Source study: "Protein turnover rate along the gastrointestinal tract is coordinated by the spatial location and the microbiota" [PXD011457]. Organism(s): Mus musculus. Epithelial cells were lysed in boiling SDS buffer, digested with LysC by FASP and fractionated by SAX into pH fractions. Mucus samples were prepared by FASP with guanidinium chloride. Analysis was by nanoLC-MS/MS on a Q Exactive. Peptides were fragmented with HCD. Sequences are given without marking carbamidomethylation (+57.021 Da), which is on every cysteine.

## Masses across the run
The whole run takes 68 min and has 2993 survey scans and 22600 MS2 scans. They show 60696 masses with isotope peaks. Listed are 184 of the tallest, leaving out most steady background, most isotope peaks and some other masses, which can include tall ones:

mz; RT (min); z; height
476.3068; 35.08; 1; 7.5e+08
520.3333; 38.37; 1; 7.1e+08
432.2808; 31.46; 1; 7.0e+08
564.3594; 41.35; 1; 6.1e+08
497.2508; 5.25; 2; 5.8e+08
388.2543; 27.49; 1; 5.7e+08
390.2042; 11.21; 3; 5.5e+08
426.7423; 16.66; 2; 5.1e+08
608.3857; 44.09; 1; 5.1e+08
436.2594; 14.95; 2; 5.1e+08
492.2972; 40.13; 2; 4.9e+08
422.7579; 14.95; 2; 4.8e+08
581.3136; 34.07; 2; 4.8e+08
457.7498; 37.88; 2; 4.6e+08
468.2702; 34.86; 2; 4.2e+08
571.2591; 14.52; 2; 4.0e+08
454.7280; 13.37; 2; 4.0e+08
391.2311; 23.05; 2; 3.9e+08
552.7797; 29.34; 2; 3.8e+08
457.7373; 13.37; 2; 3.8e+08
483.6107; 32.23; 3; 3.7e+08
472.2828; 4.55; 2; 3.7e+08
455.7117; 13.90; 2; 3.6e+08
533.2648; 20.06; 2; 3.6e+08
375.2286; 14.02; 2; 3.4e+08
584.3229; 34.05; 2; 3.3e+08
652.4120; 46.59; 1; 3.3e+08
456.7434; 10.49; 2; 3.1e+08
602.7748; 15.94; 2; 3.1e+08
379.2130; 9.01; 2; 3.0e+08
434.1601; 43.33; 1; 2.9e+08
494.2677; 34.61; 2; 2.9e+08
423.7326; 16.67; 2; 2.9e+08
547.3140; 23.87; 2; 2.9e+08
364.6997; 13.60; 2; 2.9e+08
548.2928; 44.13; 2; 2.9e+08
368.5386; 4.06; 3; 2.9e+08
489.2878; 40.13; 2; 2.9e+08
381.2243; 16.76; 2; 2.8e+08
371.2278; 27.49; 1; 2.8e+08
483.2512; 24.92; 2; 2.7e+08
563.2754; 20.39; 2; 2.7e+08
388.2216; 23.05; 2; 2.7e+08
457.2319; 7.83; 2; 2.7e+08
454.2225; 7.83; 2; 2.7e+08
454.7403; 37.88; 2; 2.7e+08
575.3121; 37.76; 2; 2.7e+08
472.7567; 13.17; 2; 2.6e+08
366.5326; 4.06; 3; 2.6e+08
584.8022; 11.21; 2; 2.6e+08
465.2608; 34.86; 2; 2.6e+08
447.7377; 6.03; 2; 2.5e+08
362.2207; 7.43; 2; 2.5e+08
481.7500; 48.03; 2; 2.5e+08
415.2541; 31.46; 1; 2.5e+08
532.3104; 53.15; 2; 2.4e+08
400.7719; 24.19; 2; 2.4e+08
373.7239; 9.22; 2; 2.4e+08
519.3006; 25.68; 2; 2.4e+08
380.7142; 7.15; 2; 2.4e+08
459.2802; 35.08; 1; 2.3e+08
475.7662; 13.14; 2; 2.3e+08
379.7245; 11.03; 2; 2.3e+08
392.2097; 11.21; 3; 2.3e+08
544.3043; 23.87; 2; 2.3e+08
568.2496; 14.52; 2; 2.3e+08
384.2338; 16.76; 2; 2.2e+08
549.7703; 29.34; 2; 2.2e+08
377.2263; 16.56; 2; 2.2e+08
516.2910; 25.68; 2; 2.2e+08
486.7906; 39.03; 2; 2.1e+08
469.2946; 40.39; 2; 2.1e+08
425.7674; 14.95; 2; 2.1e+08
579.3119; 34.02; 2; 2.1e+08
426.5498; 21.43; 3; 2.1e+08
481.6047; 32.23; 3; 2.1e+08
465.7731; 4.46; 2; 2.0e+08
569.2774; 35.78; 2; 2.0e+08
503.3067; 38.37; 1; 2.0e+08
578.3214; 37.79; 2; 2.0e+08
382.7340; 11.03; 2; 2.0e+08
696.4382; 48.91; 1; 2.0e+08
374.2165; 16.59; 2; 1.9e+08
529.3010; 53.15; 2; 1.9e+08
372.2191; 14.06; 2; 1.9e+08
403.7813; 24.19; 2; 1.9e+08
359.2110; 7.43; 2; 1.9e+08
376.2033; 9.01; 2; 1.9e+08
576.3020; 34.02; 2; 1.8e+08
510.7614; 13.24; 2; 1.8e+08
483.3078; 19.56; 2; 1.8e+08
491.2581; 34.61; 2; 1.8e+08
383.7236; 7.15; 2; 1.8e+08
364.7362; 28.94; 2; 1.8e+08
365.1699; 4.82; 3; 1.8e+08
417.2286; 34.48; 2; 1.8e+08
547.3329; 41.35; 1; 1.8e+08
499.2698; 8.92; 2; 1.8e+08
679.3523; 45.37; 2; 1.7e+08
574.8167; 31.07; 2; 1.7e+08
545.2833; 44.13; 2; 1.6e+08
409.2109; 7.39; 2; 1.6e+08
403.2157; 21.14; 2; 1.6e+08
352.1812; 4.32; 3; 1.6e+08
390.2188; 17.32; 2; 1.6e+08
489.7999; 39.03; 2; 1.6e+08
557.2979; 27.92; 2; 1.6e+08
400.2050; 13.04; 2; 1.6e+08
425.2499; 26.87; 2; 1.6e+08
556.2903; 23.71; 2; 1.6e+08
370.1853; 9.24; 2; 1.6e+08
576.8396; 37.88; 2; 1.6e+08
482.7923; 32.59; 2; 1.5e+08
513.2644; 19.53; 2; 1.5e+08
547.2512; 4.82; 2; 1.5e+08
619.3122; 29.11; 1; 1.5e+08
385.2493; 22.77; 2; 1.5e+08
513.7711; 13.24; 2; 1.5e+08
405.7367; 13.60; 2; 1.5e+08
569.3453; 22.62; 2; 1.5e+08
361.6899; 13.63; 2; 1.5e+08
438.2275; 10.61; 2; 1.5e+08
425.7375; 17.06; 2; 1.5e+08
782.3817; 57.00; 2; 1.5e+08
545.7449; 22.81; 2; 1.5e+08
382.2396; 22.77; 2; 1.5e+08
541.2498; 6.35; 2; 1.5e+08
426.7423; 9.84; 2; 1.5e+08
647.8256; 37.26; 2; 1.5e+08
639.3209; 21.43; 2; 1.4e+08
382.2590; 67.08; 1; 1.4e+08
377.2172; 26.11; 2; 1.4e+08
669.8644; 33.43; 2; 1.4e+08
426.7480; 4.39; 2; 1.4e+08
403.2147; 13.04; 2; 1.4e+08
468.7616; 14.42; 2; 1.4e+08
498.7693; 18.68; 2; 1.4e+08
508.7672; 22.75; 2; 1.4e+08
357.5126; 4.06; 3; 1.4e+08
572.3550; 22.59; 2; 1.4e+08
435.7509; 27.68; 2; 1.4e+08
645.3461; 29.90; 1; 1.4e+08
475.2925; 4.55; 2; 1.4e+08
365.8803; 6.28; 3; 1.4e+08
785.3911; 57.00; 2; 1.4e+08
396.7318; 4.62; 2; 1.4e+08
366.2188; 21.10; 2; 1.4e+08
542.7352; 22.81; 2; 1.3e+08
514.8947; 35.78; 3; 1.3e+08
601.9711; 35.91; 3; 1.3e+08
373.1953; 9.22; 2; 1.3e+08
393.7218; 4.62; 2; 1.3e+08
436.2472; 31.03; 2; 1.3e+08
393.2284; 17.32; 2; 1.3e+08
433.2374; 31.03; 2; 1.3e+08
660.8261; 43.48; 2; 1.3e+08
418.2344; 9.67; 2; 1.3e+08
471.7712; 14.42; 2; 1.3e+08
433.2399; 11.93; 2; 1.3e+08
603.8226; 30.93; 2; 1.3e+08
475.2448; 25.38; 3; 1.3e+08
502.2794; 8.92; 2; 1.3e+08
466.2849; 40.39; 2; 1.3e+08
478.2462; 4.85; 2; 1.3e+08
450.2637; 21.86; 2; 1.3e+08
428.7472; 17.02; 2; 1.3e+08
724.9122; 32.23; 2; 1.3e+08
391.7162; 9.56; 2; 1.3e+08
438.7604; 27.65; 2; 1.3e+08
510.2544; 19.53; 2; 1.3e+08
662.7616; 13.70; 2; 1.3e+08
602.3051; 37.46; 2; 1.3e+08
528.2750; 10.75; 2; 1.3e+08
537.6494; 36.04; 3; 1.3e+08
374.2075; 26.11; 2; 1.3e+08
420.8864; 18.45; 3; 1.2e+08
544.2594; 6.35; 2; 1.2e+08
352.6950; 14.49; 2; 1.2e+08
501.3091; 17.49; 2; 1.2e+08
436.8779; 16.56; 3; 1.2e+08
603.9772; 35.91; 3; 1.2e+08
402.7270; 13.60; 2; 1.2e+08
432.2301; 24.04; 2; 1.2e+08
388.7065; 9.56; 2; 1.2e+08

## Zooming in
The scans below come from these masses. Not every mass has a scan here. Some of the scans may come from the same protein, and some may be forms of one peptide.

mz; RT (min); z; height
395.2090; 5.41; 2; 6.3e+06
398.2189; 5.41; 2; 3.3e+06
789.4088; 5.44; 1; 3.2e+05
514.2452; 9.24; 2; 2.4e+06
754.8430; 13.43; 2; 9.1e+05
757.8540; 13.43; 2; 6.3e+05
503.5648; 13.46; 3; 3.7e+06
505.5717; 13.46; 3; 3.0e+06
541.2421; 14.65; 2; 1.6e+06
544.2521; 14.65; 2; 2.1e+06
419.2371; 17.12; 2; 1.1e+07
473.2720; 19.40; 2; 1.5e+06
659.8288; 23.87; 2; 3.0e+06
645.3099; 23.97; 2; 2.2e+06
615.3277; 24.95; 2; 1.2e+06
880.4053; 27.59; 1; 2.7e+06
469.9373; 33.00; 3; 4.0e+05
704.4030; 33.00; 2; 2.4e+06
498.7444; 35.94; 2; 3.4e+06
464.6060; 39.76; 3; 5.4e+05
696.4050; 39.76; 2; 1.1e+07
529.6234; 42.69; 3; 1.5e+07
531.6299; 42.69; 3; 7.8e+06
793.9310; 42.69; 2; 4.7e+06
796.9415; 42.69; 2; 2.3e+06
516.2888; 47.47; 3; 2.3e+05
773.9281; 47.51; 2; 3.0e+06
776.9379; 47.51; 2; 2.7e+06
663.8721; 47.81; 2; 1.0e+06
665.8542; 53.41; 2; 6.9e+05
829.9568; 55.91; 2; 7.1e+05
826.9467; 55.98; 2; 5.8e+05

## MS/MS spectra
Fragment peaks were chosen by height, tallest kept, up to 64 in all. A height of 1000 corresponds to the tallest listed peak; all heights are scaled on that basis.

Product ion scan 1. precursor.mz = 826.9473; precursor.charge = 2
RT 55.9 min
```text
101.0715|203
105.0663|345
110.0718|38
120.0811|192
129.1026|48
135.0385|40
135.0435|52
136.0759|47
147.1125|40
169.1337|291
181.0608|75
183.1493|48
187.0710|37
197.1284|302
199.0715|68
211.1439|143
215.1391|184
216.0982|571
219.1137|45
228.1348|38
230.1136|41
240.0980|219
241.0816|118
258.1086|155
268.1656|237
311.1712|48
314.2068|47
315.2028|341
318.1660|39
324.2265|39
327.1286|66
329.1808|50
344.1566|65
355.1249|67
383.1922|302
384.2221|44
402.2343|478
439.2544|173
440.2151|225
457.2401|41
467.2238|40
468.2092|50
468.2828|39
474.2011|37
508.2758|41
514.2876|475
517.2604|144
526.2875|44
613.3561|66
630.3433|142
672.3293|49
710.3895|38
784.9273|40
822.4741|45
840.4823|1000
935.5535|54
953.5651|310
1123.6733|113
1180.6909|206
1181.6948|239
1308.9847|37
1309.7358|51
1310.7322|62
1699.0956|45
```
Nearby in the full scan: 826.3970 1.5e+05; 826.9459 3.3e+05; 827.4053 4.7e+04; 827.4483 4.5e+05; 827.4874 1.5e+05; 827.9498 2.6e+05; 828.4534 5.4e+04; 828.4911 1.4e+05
Annotated peaks: 147.11 [y1], 315.20 [y3], 402.23 [y4], 517.26 [y5], 630.34 [y6], 840.48 [y8], 953.57 [y9], 1123.67 [y11], 1180.69 [y12], 1309.74 [y13], 216.10 [b2], 344.16 [b3], 129.10 [y1-H2O], 384.22 [y4-H2O], 822.47 [y8-H2O], 935.55 [y9-H2O], 468.28 [y9-H2O^2], 710.39 [y14-H2O^2], 199.07 [b2-NH3], 327.13 [b3-NH3], 183.15 [int. LP-CO], 187.07 [int. EG], 211.14 [int. LP], 228.13 [int. GGI], 230.11 [int. QE-CO], 240.10 [int. QE-H2O], 258.11 [int. QE], 324.23 [int. ILP], 439.25 [int. PLLD], 526.29 [int. PLLDS], 101.07 [Imm-Q], 1181.69 [y12 iso1], 1310.73 [y13 iso1]
Proposed sequence: SQQEGGILPLLDSPAK (secure)
Protein: UDP-glucuronosyltransferase 1A7 (Ugt1a7, Q6ZQM8)

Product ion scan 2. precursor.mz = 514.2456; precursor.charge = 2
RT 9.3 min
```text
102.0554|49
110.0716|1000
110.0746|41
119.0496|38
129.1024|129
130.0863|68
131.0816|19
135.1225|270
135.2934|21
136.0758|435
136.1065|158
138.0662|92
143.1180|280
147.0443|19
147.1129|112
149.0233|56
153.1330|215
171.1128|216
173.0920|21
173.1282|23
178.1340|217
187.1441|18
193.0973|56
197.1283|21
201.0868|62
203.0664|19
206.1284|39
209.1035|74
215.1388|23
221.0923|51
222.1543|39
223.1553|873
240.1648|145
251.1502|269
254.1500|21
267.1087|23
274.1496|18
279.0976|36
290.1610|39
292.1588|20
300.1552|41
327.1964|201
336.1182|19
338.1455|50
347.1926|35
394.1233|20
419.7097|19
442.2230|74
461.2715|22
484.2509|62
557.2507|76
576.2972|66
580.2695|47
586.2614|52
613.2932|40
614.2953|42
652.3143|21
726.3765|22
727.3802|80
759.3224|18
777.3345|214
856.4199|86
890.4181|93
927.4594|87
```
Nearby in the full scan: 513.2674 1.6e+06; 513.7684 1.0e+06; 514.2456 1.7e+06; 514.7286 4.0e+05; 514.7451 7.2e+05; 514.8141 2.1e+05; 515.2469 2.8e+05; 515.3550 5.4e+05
Annotated peaks: 153.13 [y1], 240.16 [y2], 327.20 [y3], 442.22 [y4], 557.25 [y5], 777.33 [y7], 890.42 [y8], 251.15 [b2], 586.26 [b5], 135.12 [y1-H2O], 136.11 [y1-NH3], 222.15 [y2-H2O], 759.32 [y7-H2O], 290.16 [b3-H2O], 223.16 [a2], 143.12 [int. IG-CO], 171.11 [int. IG], 193.10 [int. GY-CO], 203.07 [int. DS], 221.09 [int. GY], 279.10 [int. YD], 336.12 [int. GYD], 394.12 [int. YDD], 110.07 [Imm-H], 136.08 [Imm-Y]
Proposed sequence: HIGYDDSSK(+6) (secure)
Protein: S-adenosylmethionine synthase isoform type-2 (Mat2a, Q3THS6)

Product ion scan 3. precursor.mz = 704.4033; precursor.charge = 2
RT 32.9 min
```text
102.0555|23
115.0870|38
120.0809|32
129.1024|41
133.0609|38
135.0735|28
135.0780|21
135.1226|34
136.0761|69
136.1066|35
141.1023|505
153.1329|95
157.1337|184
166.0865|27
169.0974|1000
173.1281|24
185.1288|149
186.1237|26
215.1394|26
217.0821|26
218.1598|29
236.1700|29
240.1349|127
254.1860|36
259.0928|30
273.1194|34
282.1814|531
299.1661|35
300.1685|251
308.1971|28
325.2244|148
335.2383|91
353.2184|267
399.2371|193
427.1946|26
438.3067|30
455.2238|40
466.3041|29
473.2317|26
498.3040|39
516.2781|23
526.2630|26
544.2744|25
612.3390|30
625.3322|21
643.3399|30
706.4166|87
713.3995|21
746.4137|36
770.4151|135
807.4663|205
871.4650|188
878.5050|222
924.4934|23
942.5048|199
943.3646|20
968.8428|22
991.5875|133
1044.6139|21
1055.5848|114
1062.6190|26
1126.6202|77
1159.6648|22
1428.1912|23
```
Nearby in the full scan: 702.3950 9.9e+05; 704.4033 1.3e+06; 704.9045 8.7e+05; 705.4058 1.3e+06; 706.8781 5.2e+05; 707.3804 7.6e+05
Annotated peaks: 153.13 [y1], 300.17 [y2], 399.24 [y3], 498.30 [y4], 713.40 [y6], 770.42 [y7], 871.47 [y8], 942.50 [y9], 1055.58 [y10], 1126.62 [y11], 612.34 [y12^2], 185.13 [b2], 282.18 [b3], 353.22 [b4], 466.30 [b5], 135.12 [y1-H2O], 136.11 [y1-NH3], 236.17 [y2-CH4SO], 335.24 [y3-CH4SO], 706.42 [y7-CH4SO], 807.47 [y8-CH4SO], 878.51 [y9-CH4SO], 924.49 [y9-H2O], 991.59 [y10-CH4SO], 1062.62 [y11-CH4SO], 157.13 [a2], 254.19 [a3], 325.22 [a4], 438.31 [a5], 141.10 [int. AP-CO], 169.10 [int. AP], 240.13 [int. APA], 273.12 [int. TGN]
Proposed sequence: LAPALATGNTVVM(ox)K(+6) (secure)
Protein: Aldehyde dehydrogenase X, mitochondrial (Aldh1b1, Q9CZS1)

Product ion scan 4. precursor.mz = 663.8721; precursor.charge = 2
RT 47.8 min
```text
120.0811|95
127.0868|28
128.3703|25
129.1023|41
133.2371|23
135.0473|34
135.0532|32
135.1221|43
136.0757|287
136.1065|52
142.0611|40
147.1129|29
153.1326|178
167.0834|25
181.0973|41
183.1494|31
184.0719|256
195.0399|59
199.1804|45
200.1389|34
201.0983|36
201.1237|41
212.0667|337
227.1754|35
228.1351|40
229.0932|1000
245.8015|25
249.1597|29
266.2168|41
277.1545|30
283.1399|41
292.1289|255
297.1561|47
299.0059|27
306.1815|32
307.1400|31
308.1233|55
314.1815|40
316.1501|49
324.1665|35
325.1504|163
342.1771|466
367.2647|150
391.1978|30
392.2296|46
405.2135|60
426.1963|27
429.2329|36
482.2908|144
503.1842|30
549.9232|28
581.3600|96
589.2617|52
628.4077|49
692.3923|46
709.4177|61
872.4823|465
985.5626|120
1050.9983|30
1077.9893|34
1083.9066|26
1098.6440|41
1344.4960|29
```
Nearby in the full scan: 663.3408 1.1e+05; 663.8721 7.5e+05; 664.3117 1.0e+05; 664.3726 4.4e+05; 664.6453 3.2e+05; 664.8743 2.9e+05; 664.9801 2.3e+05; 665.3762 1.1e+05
Annotated peaks: 153.13 [y1], 266.22 [y2], 367.26 [y3], 482.29 [y4], 581.36 [y5], 709.42 [y6], 872.48 [y7], 985.56 [y8], 1098.64 [y9], 229.09 [b2], 342.18 [b3], 135.12 [y1-H2O], 136.11 [y1-NH3], 692.39 [y6-NH3], 212.07 [b2-NH3], 324.17 [b3-H2O], 325.15 [b3-NH3], 201.10 [a2], 314.18 [a3], 199.18 [int. LI-CO], 200.14 [int. NL-CO], 227.18 [int. LI], 228.14 [int. NL], 249.16 [int. IY-CO], 277.15 [int. IY], 292.13 [int. YQ], 316.15 [int. VDT], 391.20 [int. YQV], 405.21 [int. IYQ], 429.23 [int. VDTL], 136.08 [Imm-Y]
Proposed sequence: NNLIYQVDTLK(+6) (secure)
Protein: Leucine-rich repeat flightless-interacting protein 2 (Lrrfip2, Q91WK0)

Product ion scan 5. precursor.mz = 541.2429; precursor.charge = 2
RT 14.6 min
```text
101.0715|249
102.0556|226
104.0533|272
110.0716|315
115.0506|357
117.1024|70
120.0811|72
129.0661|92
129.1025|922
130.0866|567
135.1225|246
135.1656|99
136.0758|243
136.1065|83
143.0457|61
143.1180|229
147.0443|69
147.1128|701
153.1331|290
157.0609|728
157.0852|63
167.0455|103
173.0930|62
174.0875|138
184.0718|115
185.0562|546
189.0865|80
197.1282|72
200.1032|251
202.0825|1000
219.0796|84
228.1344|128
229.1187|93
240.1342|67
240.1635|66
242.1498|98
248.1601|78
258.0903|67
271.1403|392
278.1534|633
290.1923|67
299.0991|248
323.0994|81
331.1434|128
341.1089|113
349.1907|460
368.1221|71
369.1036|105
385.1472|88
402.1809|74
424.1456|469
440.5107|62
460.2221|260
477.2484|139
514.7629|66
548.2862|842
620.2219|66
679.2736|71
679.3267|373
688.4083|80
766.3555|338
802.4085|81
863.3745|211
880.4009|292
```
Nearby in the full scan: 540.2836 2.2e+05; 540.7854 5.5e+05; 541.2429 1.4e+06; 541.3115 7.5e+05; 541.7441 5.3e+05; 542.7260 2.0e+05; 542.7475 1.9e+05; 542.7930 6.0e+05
Annotated peaks: 147.11 [y1], 278.15 [y2], 349.19 [y3], 477.25 [y4], 548.29 [y5], 679.33 [y6], 766.36 [y7], 880.40 [y8], 202.08 [b2], 129.10 [y1-H2O], 130.09 [y1-NH3], 460.22 [y4-NH3], 863.37 [y8-NH3], 184.07 [b2-H2O], 185.06 [b2-NH3], 299.10 [b3-NH3], 385.15 [b4-H2O], 174.09 [a2], 200.10 [int. AQ], 219.08 [int. SM], 271.14 [int. AQA], 331.14 [int. MAQ], 402.18 [int. MAQA], 101.07 [Imm-Q], 104.05 [Imm-M]
Proposed sequence: SNNSMAQAMK (secure)
Protein: Charged multivesicular body protein 2a (Chmp2a, Q9DB34)

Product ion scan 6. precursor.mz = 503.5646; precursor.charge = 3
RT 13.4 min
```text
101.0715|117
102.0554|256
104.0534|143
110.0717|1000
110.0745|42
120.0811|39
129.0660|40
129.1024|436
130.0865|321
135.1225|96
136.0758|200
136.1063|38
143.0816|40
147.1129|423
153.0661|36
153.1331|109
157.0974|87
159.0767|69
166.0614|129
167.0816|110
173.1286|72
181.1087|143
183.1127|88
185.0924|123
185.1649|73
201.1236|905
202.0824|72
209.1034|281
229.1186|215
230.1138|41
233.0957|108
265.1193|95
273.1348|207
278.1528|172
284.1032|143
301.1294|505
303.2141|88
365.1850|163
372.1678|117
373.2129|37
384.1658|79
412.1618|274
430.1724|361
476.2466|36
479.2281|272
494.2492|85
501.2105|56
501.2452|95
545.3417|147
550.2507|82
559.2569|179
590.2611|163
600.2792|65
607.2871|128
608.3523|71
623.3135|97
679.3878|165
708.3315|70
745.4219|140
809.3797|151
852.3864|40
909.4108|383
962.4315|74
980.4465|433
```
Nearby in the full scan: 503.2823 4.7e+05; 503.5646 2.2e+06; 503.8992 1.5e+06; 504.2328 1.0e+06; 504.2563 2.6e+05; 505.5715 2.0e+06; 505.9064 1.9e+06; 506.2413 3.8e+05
Annotated peaks: 147.11 [y1], 278.15 [y2], 365.19 [y3], 479.23 [y4], 607.29 [y5], 708.33 [y6], 852.39 [y8], 909.41 [y9], 980.45 [y10], 559.26 [y11^2], 229.12 [b2], 600.28 [b5], 129.10 [y1-H2O], 130.09 [y1-NH3], 590.26 [y5-NH3], 962.43 [y10-H2O], 550.25 [y11-H2O^2], 201.12 [a2], 129.07 [int. AG], 181.11 [int. HA-CO], 202.08 [int. NS], 209.10 [int. HA], 230.11 [int. TQ], 273.13 [int. YH-CO], 301.13 [int. YH], 372.17 [int. YHA], 412.16 [int. EYH-H2O], 430.17 [int. EYH], 501.21 [int. EYHA], 101.07 [Imm-Q], 102.06 [Imm-E], 104.05 [Imm-M], 110.07 [Imm-H], 136.08 [Imm-Y]
Proposed sequence: VEYHAGGSTQNSMK (secure)
Protein: Adenosine kinase (Adk, P55264)

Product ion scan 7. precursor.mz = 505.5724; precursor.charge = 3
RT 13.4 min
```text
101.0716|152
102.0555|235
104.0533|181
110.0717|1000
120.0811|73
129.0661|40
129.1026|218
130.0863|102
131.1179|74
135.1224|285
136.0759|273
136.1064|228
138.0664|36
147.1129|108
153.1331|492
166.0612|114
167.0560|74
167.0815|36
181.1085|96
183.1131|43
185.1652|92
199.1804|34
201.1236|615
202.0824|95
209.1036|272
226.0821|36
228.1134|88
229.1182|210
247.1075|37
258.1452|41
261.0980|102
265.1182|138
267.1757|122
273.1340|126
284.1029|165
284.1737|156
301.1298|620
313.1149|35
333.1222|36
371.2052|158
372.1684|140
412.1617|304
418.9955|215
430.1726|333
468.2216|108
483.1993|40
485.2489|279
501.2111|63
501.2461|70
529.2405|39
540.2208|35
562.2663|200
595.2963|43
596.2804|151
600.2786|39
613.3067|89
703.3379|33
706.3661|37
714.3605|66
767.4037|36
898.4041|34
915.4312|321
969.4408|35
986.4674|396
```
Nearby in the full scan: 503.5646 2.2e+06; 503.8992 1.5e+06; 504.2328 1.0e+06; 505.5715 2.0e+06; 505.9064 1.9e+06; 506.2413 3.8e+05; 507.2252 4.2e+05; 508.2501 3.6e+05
Relative to scan 6, the neutral mass is about 6.02 Da heavier. Shared peaks include that scan's b2 and b5. Moved by the same mass: that scan's y1 to 153.13, y2 to 284.17, y3 to 371.21, y4 to 485.25, y5 to 613.31.
Annotated peaks: 153.13 [y1], 284.17 [y2], 371.21 [y3], 485.25 [y4], 613.31 [y5], 714.36 [y6], 915.43 [y9], 986.47 [y10], 562.27 [y11^2], 229.12 [b2], 529.24 [b4], 600.28 [b5], 135.12 [y1-H2O], 136.11 [y1-NH3], 468.22 [y4-NH3], 595.30 [y5-H2O], 596.28 [y5-NH3], 898.40 [y9-NH3], 969.44 [y10-NH3], 201.12 [a2], 501.25 [a4], 129.07 [int. AG], 181.11 [int. HA-CO], 202.08 [int. NS], 209.10 [int. HA], 273.13 [int. YH-CO], 301.13 [int. YH], 333.12 [int. NSM], 372.17 [int. YHA], 412.16 [int. EYH-H2O], 430.17 [int. EYH], 501.21 [int. EYHA], 101.07 [Imm-Q], 102.06 [Imm-E], 104.05 [Imm-M], 110.07 [Imm-H], 136.08 [Imm-Y]
Proposed sequence: VEYHAGGSTQNSMK(+6) (secure)
Protein: Adenosine kinase (Adk, P55264)

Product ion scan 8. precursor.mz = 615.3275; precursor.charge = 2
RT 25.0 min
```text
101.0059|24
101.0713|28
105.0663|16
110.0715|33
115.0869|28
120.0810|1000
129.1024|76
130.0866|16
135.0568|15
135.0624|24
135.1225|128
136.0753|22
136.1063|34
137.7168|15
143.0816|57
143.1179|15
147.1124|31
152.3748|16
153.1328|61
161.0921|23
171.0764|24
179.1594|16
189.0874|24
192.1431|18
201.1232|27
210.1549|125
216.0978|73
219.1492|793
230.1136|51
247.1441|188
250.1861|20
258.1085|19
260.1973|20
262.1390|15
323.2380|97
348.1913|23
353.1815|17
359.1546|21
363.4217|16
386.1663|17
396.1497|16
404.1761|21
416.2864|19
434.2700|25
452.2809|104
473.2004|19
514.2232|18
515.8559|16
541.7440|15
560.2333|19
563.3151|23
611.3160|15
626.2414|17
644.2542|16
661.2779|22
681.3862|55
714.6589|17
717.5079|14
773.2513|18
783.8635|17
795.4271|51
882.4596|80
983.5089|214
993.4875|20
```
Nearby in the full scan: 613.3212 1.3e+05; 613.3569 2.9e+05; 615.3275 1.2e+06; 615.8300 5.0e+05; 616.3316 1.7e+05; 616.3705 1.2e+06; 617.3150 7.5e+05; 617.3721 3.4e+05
Annotated peaks: 153.13 [y1], 210.15 [y2], 323.24 [y3], 452.28 [y4], 681.39 [y6], 795.43 [y7], 882.46 [y8], 983.51 [y9], 247.14 [b2], 348.19 [b3], 135.12 [y1-H2O], 136.11 [y1-NH3], 192.14 [y2-H2O], 434.27 [y4-H2O], 563.32 [y5-NH3], 219.15 [a2], 161.09 [int. TS-CO], 171.08 [int. TS-H2O], 189.09 [int. TS], 201.12 [int. VT], 216.10 [int. NT], 230.11 [int. TQ], 258.11 [int. QE], 359.15 [int. TQE], 404.18 [int. TSNT], 473.20 [int. NTQE], 101.07 [Imm-Q], 120.08 [Imm-F]
Proposed sequence: FVTSNTQELGK(+6) (secure)
Protein: Serrate RNA effector molecule homolog (Srrt, Q99MR6)

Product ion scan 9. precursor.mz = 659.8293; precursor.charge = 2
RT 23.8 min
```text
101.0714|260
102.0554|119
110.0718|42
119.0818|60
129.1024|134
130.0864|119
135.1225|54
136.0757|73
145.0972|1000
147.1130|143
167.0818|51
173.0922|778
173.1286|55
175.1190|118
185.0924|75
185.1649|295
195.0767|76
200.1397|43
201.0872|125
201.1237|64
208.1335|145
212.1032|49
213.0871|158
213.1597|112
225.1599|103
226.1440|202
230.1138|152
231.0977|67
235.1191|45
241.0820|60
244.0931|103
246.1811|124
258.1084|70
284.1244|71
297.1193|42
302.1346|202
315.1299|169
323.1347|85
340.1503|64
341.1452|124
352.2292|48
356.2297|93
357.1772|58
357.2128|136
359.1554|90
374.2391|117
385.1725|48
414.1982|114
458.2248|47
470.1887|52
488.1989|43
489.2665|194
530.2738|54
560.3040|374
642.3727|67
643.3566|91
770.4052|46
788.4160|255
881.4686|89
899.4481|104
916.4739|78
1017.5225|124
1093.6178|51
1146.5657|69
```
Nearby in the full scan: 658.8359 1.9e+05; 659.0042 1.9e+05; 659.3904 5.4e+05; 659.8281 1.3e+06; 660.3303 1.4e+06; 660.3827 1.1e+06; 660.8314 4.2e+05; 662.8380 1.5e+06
Annotated peaks: 147.11 [y1], 246.18 [y2], 374.24 [y3], 489.27 [y4], 560.30 [y5], 788.42 [y7], 916.47 [y8], 1017.52 [y9], 1146.57 [y10], 173.09 [b2], 302.13 [b3], 129.10 [y1-H2O], 130.09 [y1-NH3], 356.23 [y3-H2O], 357.21 [y3-NH3], 770.41 [y7-H2O], 899.45 [y8-NH3], 284.12 [b3-H2O], 385.17 [b4-H2O], 145.10 [a2], 201.09 [int. AE], 212.10 [int. TQ-H2O], 213.09 [int. ET-H2O], 230.11 [int. TQ], 231.10 [int. ET], 244.09 [int. DQ], 258.11 [int. QE], 315.13 [int. ADQ], 341.15 [int. ETQ-H2O], 357.18 [int. QEV], 359.16 [int. ETQ], 414.20 [int. VADQ], 458.22 [int. TQEV], 488.20 [int. ETQE], 101.07 [Imm-Q], 102.06 [Imm-E]
Proposed sequence: TAETQEVADQVK (secure)
Protein: Cystatin-B (Cstb, Q62426)

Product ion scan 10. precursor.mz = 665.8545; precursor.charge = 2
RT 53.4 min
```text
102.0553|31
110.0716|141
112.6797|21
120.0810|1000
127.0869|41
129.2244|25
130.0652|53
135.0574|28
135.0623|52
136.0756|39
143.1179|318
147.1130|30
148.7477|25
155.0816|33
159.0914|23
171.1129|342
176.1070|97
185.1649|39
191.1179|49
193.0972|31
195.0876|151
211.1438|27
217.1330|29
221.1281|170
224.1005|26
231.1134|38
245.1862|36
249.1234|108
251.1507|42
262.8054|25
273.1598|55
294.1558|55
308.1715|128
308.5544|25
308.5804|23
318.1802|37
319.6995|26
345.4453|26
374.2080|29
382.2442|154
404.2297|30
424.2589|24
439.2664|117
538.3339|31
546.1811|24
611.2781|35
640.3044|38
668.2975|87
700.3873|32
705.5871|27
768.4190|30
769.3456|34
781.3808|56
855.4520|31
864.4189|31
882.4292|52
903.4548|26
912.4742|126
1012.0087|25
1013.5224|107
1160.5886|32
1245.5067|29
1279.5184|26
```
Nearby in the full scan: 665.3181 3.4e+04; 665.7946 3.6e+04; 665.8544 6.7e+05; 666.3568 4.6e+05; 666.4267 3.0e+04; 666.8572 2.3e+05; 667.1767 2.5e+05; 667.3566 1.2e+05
Annotated peaks: 245.19 [y2], 382.24 [y3], 439.27 [y4], 538.33 [y5], 768.42 [y7], 855.45 [y8], 912.47 [y9], 1013.52 [y10], 1160.59 [y11], 171.11 [b2], 318.18 [b3], 143.12 [a2], 195.09 [int. GH], 221.13 [int. FT-CO], 231.11 [int. FT-H2O], 249.12 [int. FT], 251.15 [int. HL], 294.16 [int. VGH], 308.17 [int. GHL], 102.06 [Imm-E], 110.07 [Imm-H], 120.08 [Imm-F]
Proposed sequence: VAFTGSTEVGHLI (secure)
Protein: Aldehyde dehydrogenase X, mitochondrial (Aldh1b1, Q9CZS1) (or a close relative)

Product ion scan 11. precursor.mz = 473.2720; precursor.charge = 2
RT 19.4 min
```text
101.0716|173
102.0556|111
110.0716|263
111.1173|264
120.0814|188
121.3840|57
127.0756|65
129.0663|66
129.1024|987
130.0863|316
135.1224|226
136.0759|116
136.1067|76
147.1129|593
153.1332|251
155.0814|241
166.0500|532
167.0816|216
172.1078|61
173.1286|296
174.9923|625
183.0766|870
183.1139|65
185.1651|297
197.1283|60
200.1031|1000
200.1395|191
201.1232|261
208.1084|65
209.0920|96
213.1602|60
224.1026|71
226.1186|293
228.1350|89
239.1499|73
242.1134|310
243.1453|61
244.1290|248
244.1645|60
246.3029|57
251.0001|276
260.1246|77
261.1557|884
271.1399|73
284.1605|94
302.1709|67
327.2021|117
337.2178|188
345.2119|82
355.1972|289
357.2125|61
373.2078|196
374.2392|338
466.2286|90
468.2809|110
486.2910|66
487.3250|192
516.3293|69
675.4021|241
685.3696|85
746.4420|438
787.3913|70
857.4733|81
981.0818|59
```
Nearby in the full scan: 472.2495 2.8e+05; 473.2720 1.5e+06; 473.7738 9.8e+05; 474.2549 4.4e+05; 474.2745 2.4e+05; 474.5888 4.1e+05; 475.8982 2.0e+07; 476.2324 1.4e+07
Annotated peaks: 147.11 [y1], 261.16 [y2], 374.24 [y3], 487.33 [y4], 244.16 [y4^2], 675.40 [y6], 746.44 [y7], 200.10 [b2], 271.14 [b3], 129.10 [y1-H2O], 130.09 [y1-NH3], 244.13 [y2-NH3], 357.21 [y3-NH3], 857.47 [y8-NH3], 183.08 [b2-NH3], 172.11 [a2], 243.15 [a3], 242.11 [int. ATS-H2O], 260.12 [int. ATS], 284.16 [int. TSL-H2O], 302.17 [int. TSL], 373.21 [int. ATSL], 101.07 [Imm-Q]
Proposed sequence: AQATSLINK (secure)
Protein: ABPA27 (Scgb1b27, Q91WB5)

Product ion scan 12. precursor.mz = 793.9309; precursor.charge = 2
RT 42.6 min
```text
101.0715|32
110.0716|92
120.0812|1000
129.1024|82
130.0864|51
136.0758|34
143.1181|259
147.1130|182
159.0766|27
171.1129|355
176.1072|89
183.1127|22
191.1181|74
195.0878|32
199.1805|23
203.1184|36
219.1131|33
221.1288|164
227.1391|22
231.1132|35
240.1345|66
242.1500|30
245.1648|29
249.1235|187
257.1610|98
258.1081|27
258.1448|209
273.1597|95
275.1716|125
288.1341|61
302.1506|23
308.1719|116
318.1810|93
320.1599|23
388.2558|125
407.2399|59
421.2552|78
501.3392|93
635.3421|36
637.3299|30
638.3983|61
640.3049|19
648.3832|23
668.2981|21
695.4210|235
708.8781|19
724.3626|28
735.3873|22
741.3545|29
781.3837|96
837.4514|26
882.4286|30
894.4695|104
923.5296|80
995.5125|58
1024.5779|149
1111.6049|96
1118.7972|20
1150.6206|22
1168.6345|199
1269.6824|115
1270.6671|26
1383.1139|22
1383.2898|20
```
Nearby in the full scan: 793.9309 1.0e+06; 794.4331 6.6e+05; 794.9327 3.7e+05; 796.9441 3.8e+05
Against scan 10, the neutral mass is about 256.15 Da heavier. Shared peaks include scan 10's b2 and b3. Moved by the same mass: scan 10's y2 to 501.34 (y4 here), y3 to 638.40 (y5 here), y4 to 695.42 (y6 here), y7 to 1024.58 (y9 here), y8 to 1111.60 (y10 here).
Annotated peaks: 147.11 [y1], 275.17 [y2], 388.26 [y3], 501.34 [y4], 638.40 [y5], 695.42 [y6], 923.53 [y8], 1024.58 [y9], 1111.60 [y10], 1168.63 [y11], 1269.68 [y12], 635.34 [y12^2], 708.88 [y13^2], 171.11 [b2], 318.18 [b3], 129.10 [y1-H2O], 130.09 [y1-NH3], 257.16 [y2-H2O], 258.14 [y2-NH3], 1150.62 [y11-H2O], 735.39 [y14-H2O^2], 143.12 [a2], 159.08 [int. TG], 191.12 [int. AF-CO], 195.09 [int. GH], 219.11 [int. AF], 221.13 [int. FT-CO], 231.11 [int. FT-H2O], 242.15 [int. IQ], 249.12 [int. FT], 302.15 [int. AFT-H2O], 308.17 [int. GHL], 320.16 [int. AFT], 407.24 [int. VGHL], 421.26 [int. GHLI], 101.07 [Imm-Q], 110.07 [Imm-H], 120.08 [Imm-F]
Proposed sequence: VAFTGSTEVGHLIQK (secure)
Protein: Aldehyde dehydrogenase X, mitochondrial (Aldh1b1, Q9CZS1)

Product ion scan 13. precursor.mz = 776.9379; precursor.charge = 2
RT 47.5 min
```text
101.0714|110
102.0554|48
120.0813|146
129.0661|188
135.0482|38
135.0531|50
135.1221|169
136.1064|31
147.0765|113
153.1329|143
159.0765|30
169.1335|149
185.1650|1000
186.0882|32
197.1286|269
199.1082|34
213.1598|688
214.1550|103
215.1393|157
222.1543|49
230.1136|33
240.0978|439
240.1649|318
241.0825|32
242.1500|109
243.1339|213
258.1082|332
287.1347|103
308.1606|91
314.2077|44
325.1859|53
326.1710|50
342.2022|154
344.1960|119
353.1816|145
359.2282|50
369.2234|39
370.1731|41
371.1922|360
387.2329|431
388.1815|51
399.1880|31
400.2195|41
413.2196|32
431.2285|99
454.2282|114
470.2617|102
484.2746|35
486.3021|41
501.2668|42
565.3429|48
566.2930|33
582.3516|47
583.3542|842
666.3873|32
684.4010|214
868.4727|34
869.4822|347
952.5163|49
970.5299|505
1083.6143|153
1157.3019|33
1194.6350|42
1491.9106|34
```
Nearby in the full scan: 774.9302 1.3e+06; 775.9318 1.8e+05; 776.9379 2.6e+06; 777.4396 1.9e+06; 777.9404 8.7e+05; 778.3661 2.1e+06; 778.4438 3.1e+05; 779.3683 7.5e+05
Annotated peaks: 153.13 [y1], 240.16 [y2], 387.23 [y3], 486.30 [y4], 1083.61 [y10], 213.16 [b2], 342.20 [b3], 470.26 [b4], 970.53 [b9], 135.12 [y1-H2O], 136.11 [y1-NH3], 222.15 [y2-H2O], 369.22 [y3-H2O], 666.39 [b6-H2O], 952.52 [b9-H2O], 185.17 [a2], 314.21 [a3], 159.08 [int. TG], 169.13 [int. PV-CO], 186.09 [int. GQ], 197.13 [int. PV], 199.11 [int. TP], 214.16 [int. QL-CO], 215.14 [int. LT], 230.11 [int. QT], 240.10 [int. EQ-H2O], 242.15 [int. QL], 243.13 [int. LE], 258.11 [int. EQ], 287.13 [int. TGQ], 344.20 [int. PVF], 353.18 [int. LEQ-H2O], 371.19 [int. LEQ], 388.18 [int. TGQT], 400.22 [int. QLTG], 431.23 [int. PVFS], 484.27 [int. LEQL], 101.07 [Imm-Q], 102.06 [Imm-E], 120.08 [Imm-F]
Proposed sequence: VLEQLTGQTPVFSK(+6) (secure)
Protein: Large ribosomal subunit protein uL5 (Rpl11, Q9CXW4)

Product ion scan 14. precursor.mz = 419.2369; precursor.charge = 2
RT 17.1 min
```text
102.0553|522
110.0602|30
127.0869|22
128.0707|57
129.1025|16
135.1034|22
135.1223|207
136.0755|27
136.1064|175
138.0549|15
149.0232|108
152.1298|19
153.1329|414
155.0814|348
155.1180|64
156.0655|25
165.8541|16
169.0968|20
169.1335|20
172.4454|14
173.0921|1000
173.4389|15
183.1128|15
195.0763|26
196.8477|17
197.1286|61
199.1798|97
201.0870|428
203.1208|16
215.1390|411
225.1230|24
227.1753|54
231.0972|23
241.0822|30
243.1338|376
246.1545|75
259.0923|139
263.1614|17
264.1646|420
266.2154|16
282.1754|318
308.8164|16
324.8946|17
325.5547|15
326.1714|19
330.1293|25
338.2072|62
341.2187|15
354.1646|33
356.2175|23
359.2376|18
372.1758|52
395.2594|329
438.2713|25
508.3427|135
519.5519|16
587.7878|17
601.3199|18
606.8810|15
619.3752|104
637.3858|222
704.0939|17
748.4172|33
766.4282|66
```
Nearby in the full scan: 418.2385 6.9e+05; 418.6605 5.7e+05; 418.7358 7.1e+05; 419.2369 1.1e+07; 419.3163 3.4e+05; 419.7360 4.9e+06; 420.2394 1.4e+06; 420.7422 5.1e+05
Annotated peaks: 153.13 [y1], 282.18 [y2], 395.26 [y3], 508.34 [y4], 637.39 [y5], 766.43 [y6], 201.09 [b2], 330.13 [b3], 135.12 [y1-H2O], 136.11 [y1-NH3], 264.16 [y2-H2O], 619.38 [y5-H2O], 748.42 [y6-H2O], 173.09 [a2], 199.18 [int. IL-CO], 215.14 [int. EI-CO], 225.12 [int. EI-H2O], 227.18 [int. IL], 231.10 [int. EE-CO], 241.08 [int. EE-H2O], 243.13 [int. EI], 259.09 [int. EE], 338.21 [int. EIL-H2O], 354.16 [int. EEI-H2O], 356.22 [int. EIL], 372.18 [int. EEI], 102.06 [Imm-E]
Proposed sequence: AEEILEK(+6) (secure)
Protein: Large ribosomal subunit protein uL5 (Rpl11, Q9CXW4)

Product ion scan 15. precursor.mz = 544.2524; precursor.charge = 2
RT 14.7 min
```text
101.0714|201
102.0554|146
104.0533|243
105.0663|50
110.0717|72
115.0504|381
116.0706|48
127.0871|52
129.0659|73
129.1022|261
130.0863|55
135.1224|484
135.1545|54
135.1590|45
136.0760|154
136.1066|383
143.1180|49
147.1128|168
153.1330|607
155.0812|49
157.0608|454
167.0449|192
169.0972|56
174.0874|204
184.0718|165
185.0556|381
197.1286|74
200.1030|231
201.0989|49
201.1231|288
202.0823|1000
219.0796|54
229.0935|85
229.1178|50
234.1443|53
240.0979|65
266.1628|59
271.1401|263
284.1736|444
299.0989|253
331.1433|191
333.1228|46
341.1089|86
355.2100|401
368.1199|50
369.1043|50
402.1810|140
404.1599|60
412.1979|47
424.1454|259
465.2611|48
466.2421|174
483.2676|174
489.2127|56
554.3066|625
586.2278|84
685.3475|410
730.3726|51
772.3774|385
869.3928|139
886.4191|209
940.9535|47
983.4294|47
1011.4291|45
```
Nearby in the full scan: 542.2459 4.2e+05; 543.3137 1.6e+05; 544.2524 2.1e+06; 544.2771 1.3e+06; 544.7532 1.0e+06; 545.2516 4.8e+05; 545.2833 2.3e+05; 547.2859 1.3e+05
Against scan 5, this peptide measures about 6.02 Da heavier. The peaks in common include that scan's b2. Shifted by that mass: that scan's y1 to 153.13, y2 to 284.17, y3 to 355.21, y4 to 483.27, y5 to 554.31.
Annotated peaks: 153.13 [y1], 284.17 [y2], 355.21 [y3], 483.27 [y4], 554.31 [y5], 685.35 [y6], 772.38 [y7], 886.42 [y8], 202.08 [b2], 135.12 [y1-H2O], 136.11 [y1-NH3], 266.16 [y2-H2O], 465.26 [y4-H2O], 466.24 [y4-NH3], 869.39 [y8-NH3], 983.43 [y9-NH3], 184.07 [b2-H2O], 185.06 [b2-NH3], 299.10 [b3-NH3], 174.09 [a2], 200.10 [int. AQ], 201.10 [int. NN-CO], 219.08 [int. SM], 229.09 [int. NN], 271.14 [int. AQA], 331.14 [int. MAQ], 333.12 [int. NSM], 402.18 [int. MAQA], 404.16 [int. NSMA], 101.07 [Imm-Q], 104.05 [Imm-M]
Proposed sequence: SNNSMAQAMK(+6) (secure)
Protein: Charged multivesicular body protein 2a (Chmp2a, Q9DB34)

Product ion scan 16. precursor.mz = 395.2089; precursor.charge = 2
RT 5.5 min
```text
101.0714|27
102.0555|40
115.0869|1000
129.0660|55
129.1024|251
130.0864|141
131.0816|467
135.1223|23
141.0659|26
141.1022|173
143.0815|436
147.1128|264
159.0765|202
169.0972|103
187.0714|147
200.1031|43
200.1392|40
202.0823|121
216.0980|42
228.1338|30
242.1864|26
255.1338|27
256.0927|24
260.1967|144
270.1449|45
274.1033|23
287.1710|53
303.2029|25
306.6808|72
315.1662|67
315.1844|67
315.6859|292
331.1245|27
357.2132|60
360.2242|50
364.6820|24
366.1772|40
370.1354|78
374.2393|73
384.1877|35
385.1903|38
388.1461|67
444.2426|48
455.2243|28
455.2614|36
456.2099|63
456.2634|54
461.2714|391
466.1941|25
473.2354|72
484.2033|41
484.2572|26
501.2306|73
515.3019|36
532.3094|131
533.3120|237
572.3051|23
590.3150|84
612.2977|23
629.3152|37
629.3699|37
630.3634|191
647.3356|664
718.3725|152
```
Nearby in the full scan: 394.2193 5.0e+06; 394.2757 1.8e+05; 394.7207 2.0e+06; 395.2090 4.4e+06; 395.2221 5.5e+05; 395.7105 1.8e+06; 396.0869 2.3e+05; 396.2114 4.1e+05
Annotated peaks: 147.11 [y1], 260.20 [y2], 374.24 [y3], 461.27 [y4], 590.32 [y5], 647.34 [y6], 718.37 [y7], 143.08 [b2], 200.10 [b3], 129.10 [y1-H2O], 130.09 [y1-NH3], 242.19 [y2-H2O], 357.21 [y3-NH3], 444.24 [y4-NH3], 572.31 [y5-H2O], 315.17 [y6-H2O^2], 115.09 [a2], 101.07 [int. AG-CO], 129.07 [int. AG], 159.08 [int. GE-CO], 187.07 [int. GE], 200.14 [int. NL-CO], 202.08 [int. SN], 228.13 [int. NL], 256.09 [int. GES-H2O], 274.10 [int. GES], 331.12 [int. ESN], 388.15 [int. GESN], 102.06 [Imm-E]
Proposed sequence: AAGESNLK (secure)
Protein: Aldehyde dehydrogenase X, mitochondrial (Aldh1b1, Q9CZS1)

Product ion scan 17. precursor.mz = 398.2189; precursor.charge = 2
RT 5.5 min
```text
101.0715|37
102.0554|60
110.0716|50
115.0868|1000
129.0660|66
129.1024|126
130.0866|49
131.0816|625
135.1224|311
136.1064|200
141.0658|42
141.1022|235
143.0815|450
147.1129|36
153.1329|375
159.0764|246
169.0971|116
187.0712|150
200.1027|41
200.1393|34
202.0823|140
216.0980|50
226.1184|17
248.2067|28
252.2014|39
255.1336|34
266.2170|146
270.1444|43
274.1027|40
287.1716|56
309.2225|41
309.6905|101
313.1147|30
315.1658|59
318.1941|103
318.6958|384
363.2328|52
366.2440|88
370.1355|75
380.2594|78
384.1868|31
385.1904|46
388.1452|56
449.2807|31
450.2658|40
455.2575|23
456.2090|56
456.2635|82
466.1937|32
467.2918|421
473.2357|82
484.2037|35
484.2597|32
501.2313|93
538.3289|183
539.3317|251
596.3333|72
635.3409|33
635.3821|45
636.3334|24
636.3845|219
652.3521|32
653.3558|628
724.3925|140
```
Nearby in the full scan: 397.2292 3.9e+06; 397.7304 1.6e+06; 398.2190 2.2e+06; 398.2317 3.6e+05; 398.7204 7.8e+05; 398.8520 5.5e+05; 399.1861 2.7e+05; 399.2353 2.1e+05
Compared with scan 16, this peptide measures about 6.02 Da heavier. Recurring here: scan 16's b2 and b3. Shifted by that mass: scan 16's y1 to 153.13, y2 to 266.22, y3 to 380.26, y4 to 467.29, y5 to 596.33.
Annotated peaks: 153.13 [y1], 266.22 [y2], 380.26 [y3], 467.29 [y4], 596.33 [y5], 653.36 [y6], 724.39 [y7], 143.08 [b2], 200.10 [b3], 135.12 [y1-H2O], 136.11 [y1-NH3], 248.21 [y2-H2O], 363.23 [y3-NH3], 449.28 [y4-H2O], 450.27 [y4-NH3], 635.34 [y6-H2O], 636.33 [y6-NH3], 115.09 [a2], 101.07 [int. AG-CO], 129.07 [int. AG], 159.08 [int. GE-CO], 187.07 [int. GE], 202.08 [int. SN], 274.10 [int. GES], 315.17 [int. SNL], 388.15 [int. GESN], 102.06 [Imm-E]
Proposed sequence: AAGESNLK(+6) (secure)
Protein: Aldehyde dehydrogenase X, mitochondrial (Aldh1b1, Q9CZS1)

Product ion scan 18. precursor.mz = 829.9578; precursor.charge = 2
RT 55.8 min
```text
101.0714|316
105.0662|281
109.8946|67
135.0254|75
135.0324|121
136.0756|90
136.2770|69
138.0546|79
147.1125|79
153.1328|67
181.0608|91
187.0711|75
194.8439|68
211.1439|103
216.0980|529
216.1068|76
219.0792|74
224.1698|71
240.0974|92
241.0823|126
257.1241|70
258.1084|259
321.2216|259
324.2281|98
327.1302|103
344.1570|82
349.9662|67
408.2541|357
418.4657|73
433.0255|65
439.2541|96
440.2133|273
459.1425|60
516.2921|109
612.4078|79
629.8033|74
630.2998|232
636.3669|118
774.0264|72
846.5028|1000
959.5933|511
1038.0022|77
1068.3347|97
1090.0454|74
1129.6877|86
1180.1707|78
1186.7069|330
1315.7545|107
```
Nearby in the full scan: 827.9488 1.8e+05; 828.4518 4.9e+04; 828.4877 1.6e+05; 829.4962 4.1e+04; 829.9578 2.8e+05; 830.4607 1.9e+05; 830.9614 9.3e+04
Relative to scan 1, this peptide measures about 6.02 Da heavier. Shared peaks include that scan's b2 and b3. Shifted by that mass: that scan's y1 to 153.13, y3 to 321.22, y4 to 408.25, y6 to 636.37, y8 to 846.50.
Annotated peaks: 153.13 [y1], 224.17 [y2], 321.22 [y3], 408.25 [y4], 636.37 [y6], 846.50 [y8], 959.59 [y9], 1129.69 [y11], 1186.71 [y12], 1315.75 [y13], 216.10 [b2], 344.16 [b3], 327.13 [b3-NH3], 187.07 [int. EG], 211.14 [int. LP], 240.10 [int. QE-H2O], 257.12 [int. QQ], 258.11 [int. QE], 324.23 [int. ILP], 439.25 [int. PLLD], 101.07 [Imm-Q]
Proposed sequence: SQQEGGILPLLDSPAK(+6) (secure)
Protein: UDP-glucuronosyltransferase 1A7 (Ugt1a7, Q6ZQM8)

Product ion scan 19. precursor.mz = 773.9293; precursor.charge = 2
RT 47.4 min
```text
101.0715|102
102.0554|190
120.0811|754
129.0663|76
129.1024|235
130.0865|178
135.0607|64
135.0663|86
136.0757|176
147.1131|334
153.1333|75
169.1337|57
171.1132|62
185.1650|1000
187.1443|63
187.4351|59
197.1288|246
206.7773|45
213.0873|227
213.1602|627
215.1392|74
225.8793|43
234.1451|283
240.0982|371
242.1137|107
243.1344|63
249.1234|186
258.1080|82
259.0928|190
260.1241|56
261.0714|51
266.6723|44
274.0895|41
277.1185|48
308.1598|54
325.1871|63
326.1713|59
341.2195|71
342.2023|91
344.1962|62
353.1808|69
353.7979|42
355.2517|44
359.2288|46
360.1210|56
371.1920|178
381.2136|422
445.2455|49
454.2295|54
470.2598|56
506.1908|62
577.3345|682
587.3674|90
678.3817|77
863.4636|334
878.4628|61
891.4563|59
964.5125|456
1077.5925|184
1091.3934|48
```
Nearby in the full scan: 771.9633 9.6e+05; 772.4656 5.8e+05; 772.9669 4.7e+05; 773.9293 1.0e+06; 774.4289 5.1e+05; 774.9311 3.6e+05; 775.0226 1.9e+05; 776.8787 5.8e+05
Relative to scan 13, the neutral mass is about 6.02 Da lighter. Recurring here: scan 13's b2, b3 and b4. Moved by the same mass: that scan's y1 to 147.11, y2 to 234.15, y3 to 381.21, y10 to 1077.59.
Annotated peaks: 147.11 [y1], 234.15 [y2], 381.21 [y3], 577.33 [y5], 678.38 [y6], 863.46 [y8], 964.51 [y9], 1077.59 [y10], 213.16 [b2], 342.20 [b3], 470.26 [b4], 129.10 [y1-H2O], 130.09 [y1-NH3], 185.17 [a2], 169.13 [int. PV-CO], 187.14 [int. LT-CO], 197.13 [int. PV], 215.14 [int. LT], 240.10 [int. EQ-H2O], 243.13 [int. LE], 258.11 [int. EQ], 344.20 [int. PVF], 353.18 [int. LEQ-H2O], 371.19 [int. LEQ], 445.25 [int. TPVF], 101.07 [Imm-Q], 102.06 [Imm-E], 120.08 [Imm-F]
Proposed sequence: VLEQLTGQTPVFSK (secure)
Protein: Large ribosomal subunit protein uL5 (Rpl11, Q9CXW4)

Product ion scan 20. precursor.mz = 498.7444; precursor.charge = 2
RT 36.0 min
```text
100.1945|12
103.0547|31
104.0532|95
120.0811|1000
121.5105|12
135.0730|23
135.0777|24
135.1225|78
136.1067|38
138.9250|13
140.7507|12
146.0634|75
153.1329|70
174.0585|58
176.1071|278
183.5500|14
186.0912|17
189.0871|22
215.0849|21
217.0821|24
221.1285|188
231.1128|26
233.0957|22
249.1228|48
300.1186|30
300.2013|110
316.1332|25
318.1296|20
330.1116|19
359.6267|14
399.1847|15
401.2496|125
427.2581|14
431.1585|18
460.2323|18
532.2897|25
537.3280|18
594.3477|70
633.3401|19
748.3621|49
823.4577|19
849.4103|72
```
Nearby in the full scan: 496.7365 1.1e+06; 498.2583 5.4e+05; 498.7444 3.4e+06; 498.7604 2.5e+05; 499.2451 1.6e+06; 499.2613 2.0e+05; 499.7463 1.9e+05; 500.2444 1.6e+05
Annotated peaks: 153.13 [y1], 300.20 [y2], 401.25 [y3], 532.29 [y4], 633.34 [y5], 748.36 [y6], 849.41 [y7], 249.12 [b2], 135.12 [y1-H2O], 136.11 [y1-NH3], 231.11 [b2-H2O], 221.13 [a2], 189.09 [int. TD-CO], 215.08 [int. TM-H2O], 217.08 [int. TD], 233.10 [int. TM], 300.12 [int. TDT-H2O], 318.13 [int. TDT], 104.05 [Imm-M], 120.08 [Imm-F]
Proposed sequence: FTDTMTFK(+6) (secure)
Protein: UDP-glucuronosyltransferase 1A7 (Ugt1a7, Q6ZQM8)

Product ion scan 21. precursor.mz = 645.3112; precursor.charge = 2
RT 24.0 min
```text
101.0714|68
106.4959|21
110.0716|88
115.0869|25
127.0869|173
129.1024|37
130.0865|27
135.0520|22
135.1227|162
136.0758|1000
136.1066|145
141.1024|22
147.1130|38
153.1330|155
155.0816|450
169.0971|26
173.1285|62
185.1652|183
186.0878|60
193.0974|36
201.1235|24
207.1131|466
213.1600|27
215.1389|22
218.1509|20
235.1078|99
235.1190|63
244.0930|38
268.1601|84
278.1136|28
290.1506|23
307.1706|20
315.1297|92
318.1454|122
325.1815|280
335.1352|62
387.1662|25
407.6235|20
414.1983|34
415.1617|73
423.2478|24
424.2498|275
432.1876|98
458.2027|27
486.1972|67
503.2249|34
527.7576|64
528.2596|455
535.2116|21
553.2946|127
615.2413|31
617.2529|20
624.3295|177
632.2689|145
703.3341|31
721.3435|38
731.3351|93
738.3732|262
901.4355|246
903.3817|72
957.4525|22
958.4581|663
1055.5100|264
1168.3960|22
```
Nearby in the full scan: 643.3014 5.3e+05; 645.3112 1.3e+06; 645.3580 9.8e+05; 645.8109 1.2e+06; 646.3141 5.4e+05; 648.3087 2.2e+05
Annotated peaks: 153.13 [y1], 268.16 [y2], 325.18 [y3], 424.25 [y4], 553.29 [y5], 624.33 [y6], 738.37 [y7], 901.44 [y8], 958.46 [y9], 1055.51 [y10], 528.26 [y10^2], 235.11 [b2], 135.12 [y1-H2O], 136.11 [y1-NH3], 307.17 [y3-H2O], 721.34 [y7-NH3], 207.11 [a2], 127.09 [int. PG-CO], 141.10 [int. AP-CO], 155.08 [int. PG], 169.10 [int. AP], 186.09 [int. NA], 278.11 [int. YN], 315.13 [int. NAE], 318.15 [int. PGY], 335.14 [int. GYN], 414.20 [int. NAEV], 432.19 [int. PGYN], 503.22 [int. PGYNA], 632.27 [int. PGYNAE], 136.08 [Imm-Y]
Proposed sequence: YAPGYNAEVGDK(+6) (secure)
Protein: NADH dehydrogenase [ubiquinone] 1 alpha subcomplex subunit 10, mitochondrial (Ndufa10, Q99LC3)

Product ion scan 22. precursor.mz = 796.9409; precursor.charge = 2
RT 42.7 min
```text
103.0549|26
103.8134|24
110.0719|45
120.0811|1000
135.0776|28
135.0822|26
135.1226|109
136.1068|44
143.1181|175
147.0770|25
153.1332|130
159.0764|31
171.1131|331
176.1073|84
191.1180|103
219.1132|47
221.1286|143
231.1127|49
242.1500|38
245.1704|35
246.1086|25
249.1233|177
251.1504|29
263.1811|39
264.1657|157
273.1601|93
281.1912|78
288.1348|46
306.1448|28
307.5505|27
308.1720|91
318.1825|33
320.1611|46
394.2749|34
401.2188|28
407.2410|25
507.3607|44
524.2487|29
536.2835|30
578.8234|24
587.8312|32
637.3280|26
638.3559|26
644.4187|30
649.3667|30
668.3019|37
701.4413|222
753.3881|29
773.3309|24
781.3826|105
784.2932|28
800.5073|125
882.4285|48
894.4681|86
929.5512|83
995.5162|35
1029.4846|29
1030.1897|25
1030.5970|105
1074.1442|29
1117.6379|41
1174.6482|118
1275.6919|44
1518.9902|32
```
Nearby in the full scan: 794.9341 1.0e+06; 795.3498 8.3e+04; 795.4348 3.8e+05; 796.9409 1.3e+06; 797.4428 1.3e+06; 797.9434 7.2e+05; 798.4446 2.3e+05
Compared with scan 12, this peptide measures about 6.02 Da heavier. The peaks in common include scan 12's b2 and b3. Shifted by that mass: scan 12's y1 to 153.13, y2 to 281.19, y3 to 394.27, y4 to 507.36, y5 to 644.42.
Annotated peaks: 153.13 [y1], 281.19 [y2], 394.27 [y3], 507.36 [y4], 644.42 [y5], 701.44 [y6], 800.51 [y7], 929.55 [y8], 1030.60 [y9], 1117.64 [y10], 1174.65 [y11], 587.83 [y11^2], 1275.69 [y12], 638.36 [y12^2], 171.11 [b2], 318.18 [b3], 135.12 [y1-H2O], 136.11 [y1-NH3], 263.18 [y2-H2O], 264.17 [y2-NH3], 578.82 [y11-H2O^2], 401.22 [b4-H2O], 143.12 [a2], 159.08 [int. TG], 191.12 [int. AF-CO], 219.11 [int. AF], 221.13 [int. FT-CO], 231.11 [int. FT-H2O], 242.15 [int. IQ], 246.11 [int. TGS], 249.12 [int. FT], 251.15 [int. HL], 288.13 [int. FTG-H2O], 306.14 [int. FTG], 308.17 [int. GHL], 320.16 [int. AFT], 407.24 [int. VGHL], 110.07 [Imm-H], 120.08 [Imm-F]
Proposed sequence: VAFTGSTEVGHLIQK(+6) (secure)
Protein: Aldehyde dehydrogenase X, mitochondrial (Aldh1b1, Q9CZS1)

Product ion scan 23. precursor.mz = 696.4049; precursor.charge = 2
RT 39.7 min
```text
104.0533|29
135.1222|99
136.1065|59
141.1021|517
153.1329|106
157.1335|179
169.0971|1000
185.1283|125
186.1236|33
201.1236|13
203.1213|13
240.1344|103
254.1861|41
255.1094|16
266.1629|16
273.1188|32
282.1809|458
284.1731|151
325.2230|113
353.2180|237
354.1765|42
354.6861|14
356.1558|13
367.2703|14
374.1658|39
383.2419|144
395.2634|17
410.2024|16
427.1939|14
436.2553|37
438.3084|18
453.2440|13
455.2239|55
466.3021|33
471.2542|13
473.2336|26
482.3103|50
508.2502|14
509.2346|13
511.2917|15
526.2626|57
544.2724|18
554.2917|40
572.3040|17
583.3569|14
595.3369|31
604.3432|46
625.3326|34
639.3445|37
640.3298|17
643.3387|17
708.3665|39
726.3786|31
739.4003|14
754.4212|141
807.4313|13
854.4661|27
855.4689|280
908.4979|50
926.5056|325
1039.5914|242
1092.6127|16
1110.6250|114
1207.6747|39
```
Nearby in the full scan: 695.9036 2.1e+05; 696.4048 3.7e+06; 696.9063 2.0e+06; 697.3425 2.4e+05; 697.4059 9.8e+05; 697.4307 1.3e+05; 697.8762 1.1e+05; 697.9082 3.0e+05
Against scan 3, the neutral mass is about 16.00 Da lighter. Recurring here: that scan's b2, b3, b4, b5 and y1. Moved by the same mass: that scan's y2 to 284.17, y3 to 383.24, y4 to 482.31, y7 to 754.42, y8 to 855.47.
Annotated peaks: 153.13 [y1], 284.17 [y2], 383.24 [y3], 482.31 [y4], 583.36 [y5], 754.42 [y7], 855.47 [y8], 926.51 [y9], 1039.59 [y10], 1110.63 [y11], 1207.67 [y12], 604.34 [y12^2], 185.13 [b2], 282.18 [b3], 353.22 [b4], 466.30 [b5], 135.12 [y1-H2O], 136.11 [y1-NH3], 266.16 [y2-H2O], 908.50 [y9-H2O], 511.29 [y10-H2O^2], 1092.61 [y11-H2O], 595.34 [y12-H2O^2], 157.13 [a2], 254.19 [a3], 325.22 [a4], 438.31 [a5], 141.10 [int. AP-CO], 169.10 [int. AP], 201.12 [int. TV], 240.13 [int. APA], 255.11 [int. TGN-H2O], 273.12 [int. TGN], 374.17 [int. TGNT], 104.05 [Imm-M]
Proposed sequence: LAPALATGNTVVMK(+6) (secure)
Protein: Aldehyde dehydrogenase X, mitochondrial (Aldh1b1, Q9CZS1)

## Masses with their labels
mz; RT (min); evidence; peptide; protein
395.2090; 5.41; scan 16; AAGESNLK; Aldh1b1
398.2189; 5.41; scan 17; AAGESNLK(+6); Aldh1b1
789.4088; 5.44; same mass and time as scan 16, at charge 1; AAGESNLK; Aldh1b1
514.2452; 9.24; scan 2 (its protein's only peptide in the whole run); HIGYDDSSK(+6); Mat2a (rests on one peptide)
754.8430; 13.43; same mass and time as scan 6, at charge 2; VEYHAGGSTQNSMK; Adk
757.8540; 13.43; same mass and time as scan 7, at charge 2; VEYHAGGSTQNSMK(+6); Adk
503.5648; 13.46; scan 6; VEYHAGGSTQNSMK; Adk
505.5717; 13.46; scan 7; VEYHAGGSTQNSMK(+6); Adk
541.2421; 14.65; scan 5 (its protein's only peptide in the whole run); SNNSMAQAMK; Chmp2a (rests on one peptide)
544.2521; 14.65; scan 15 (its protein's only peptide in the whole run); SNNSMAQAMK(+6); Chmp2a (rests on one peptide)
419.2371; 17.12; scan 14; AEEILEK(+6); Rpl11
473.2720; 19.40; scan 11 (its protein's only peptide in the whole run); AQATSLINK; Scgb1b27 (rests on one peptide)
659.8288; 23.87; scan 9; TAETQEVADQVK; Cstb
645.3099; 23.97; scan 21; YAPGYNAEVGDK(+6); Ndufa10
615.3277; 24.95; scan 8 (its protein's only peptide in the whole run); FVTSNTQELGK(+6); Srrt (rests on one peptide)
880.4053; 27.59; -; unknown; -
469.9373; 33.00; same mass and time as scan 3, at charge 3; LAPALATGNTVVM(ox)K(+6); Aldh1b1
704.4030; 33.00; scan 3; LAPALATGNTVVM(ox)K(+6); Aldh1b1
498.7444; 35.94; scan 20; FTDTMTFK(+6); Ugt1a7
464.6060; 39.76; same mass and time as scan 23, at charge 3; LAPALATGNTVVMK(+6); Aldh1b1
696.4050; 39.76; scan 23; LAPALATGNTVVMK(+6); Aldh1b1
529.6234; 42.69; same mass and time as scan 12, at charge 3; VAFTGSTEVGHLIQK; Aldh1b1
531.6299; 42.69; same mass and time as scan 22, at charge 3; VAFTGSTEVGHLIQK(+6); Aldh1b1
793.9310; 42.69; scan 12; VAFTGSTEVGHLIQK; Aldh1b1
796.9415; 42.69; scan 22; VAFTGSTEVGHLIQK(+6); Aldh1b1
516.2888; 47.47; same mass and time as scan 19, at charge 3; VLEQLTGQTPVFSK; Rpl11
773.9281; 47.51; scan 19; VLEQLTGQTPVFSK; Rpl11
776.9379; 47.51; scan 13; VLEQLTGQTPVFSK(+6); Rpl11
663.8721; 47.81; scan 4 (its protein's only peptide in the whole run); NNLIYQVDTLK(+6); Lrrfip2 (rests on one peptide)
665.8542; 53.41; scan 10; VAFTGSTEVGHLI; Aldh1b1 (or a close relative)
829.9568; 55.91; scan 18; SQQEGGILPLLDSPAK(+6); Ugt1a7
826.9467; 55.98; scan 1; SQQEGGILPLLDSPAK; Ugt1a7

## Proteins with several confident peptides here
- Scans 1, 18 and 20: 2 peptides of UDP-glucuronosyltransferase 1A7 (Ugt1a7, Q6ZQM8). These scans cover residues 100-115 and 198-205 of its 531 residues.
- Scans 3, 10, 12, 16, 17, 22 and 23: 4 peptides of Aldehyde dehydrogenase X, mitochondrial (Aldh1b1, Q9CZS1). These scans cover residues 198-211 and 260-282 of its 519 residues. 1 of the peptides could also come from a close relative.
- Scans 13, 14 and 19: 2 peptides of Large ribosomal subunit protein uL5 (Rpl11, Q9CXW4). These scans cover residues 39-52 and 79-85 of its 178 residues.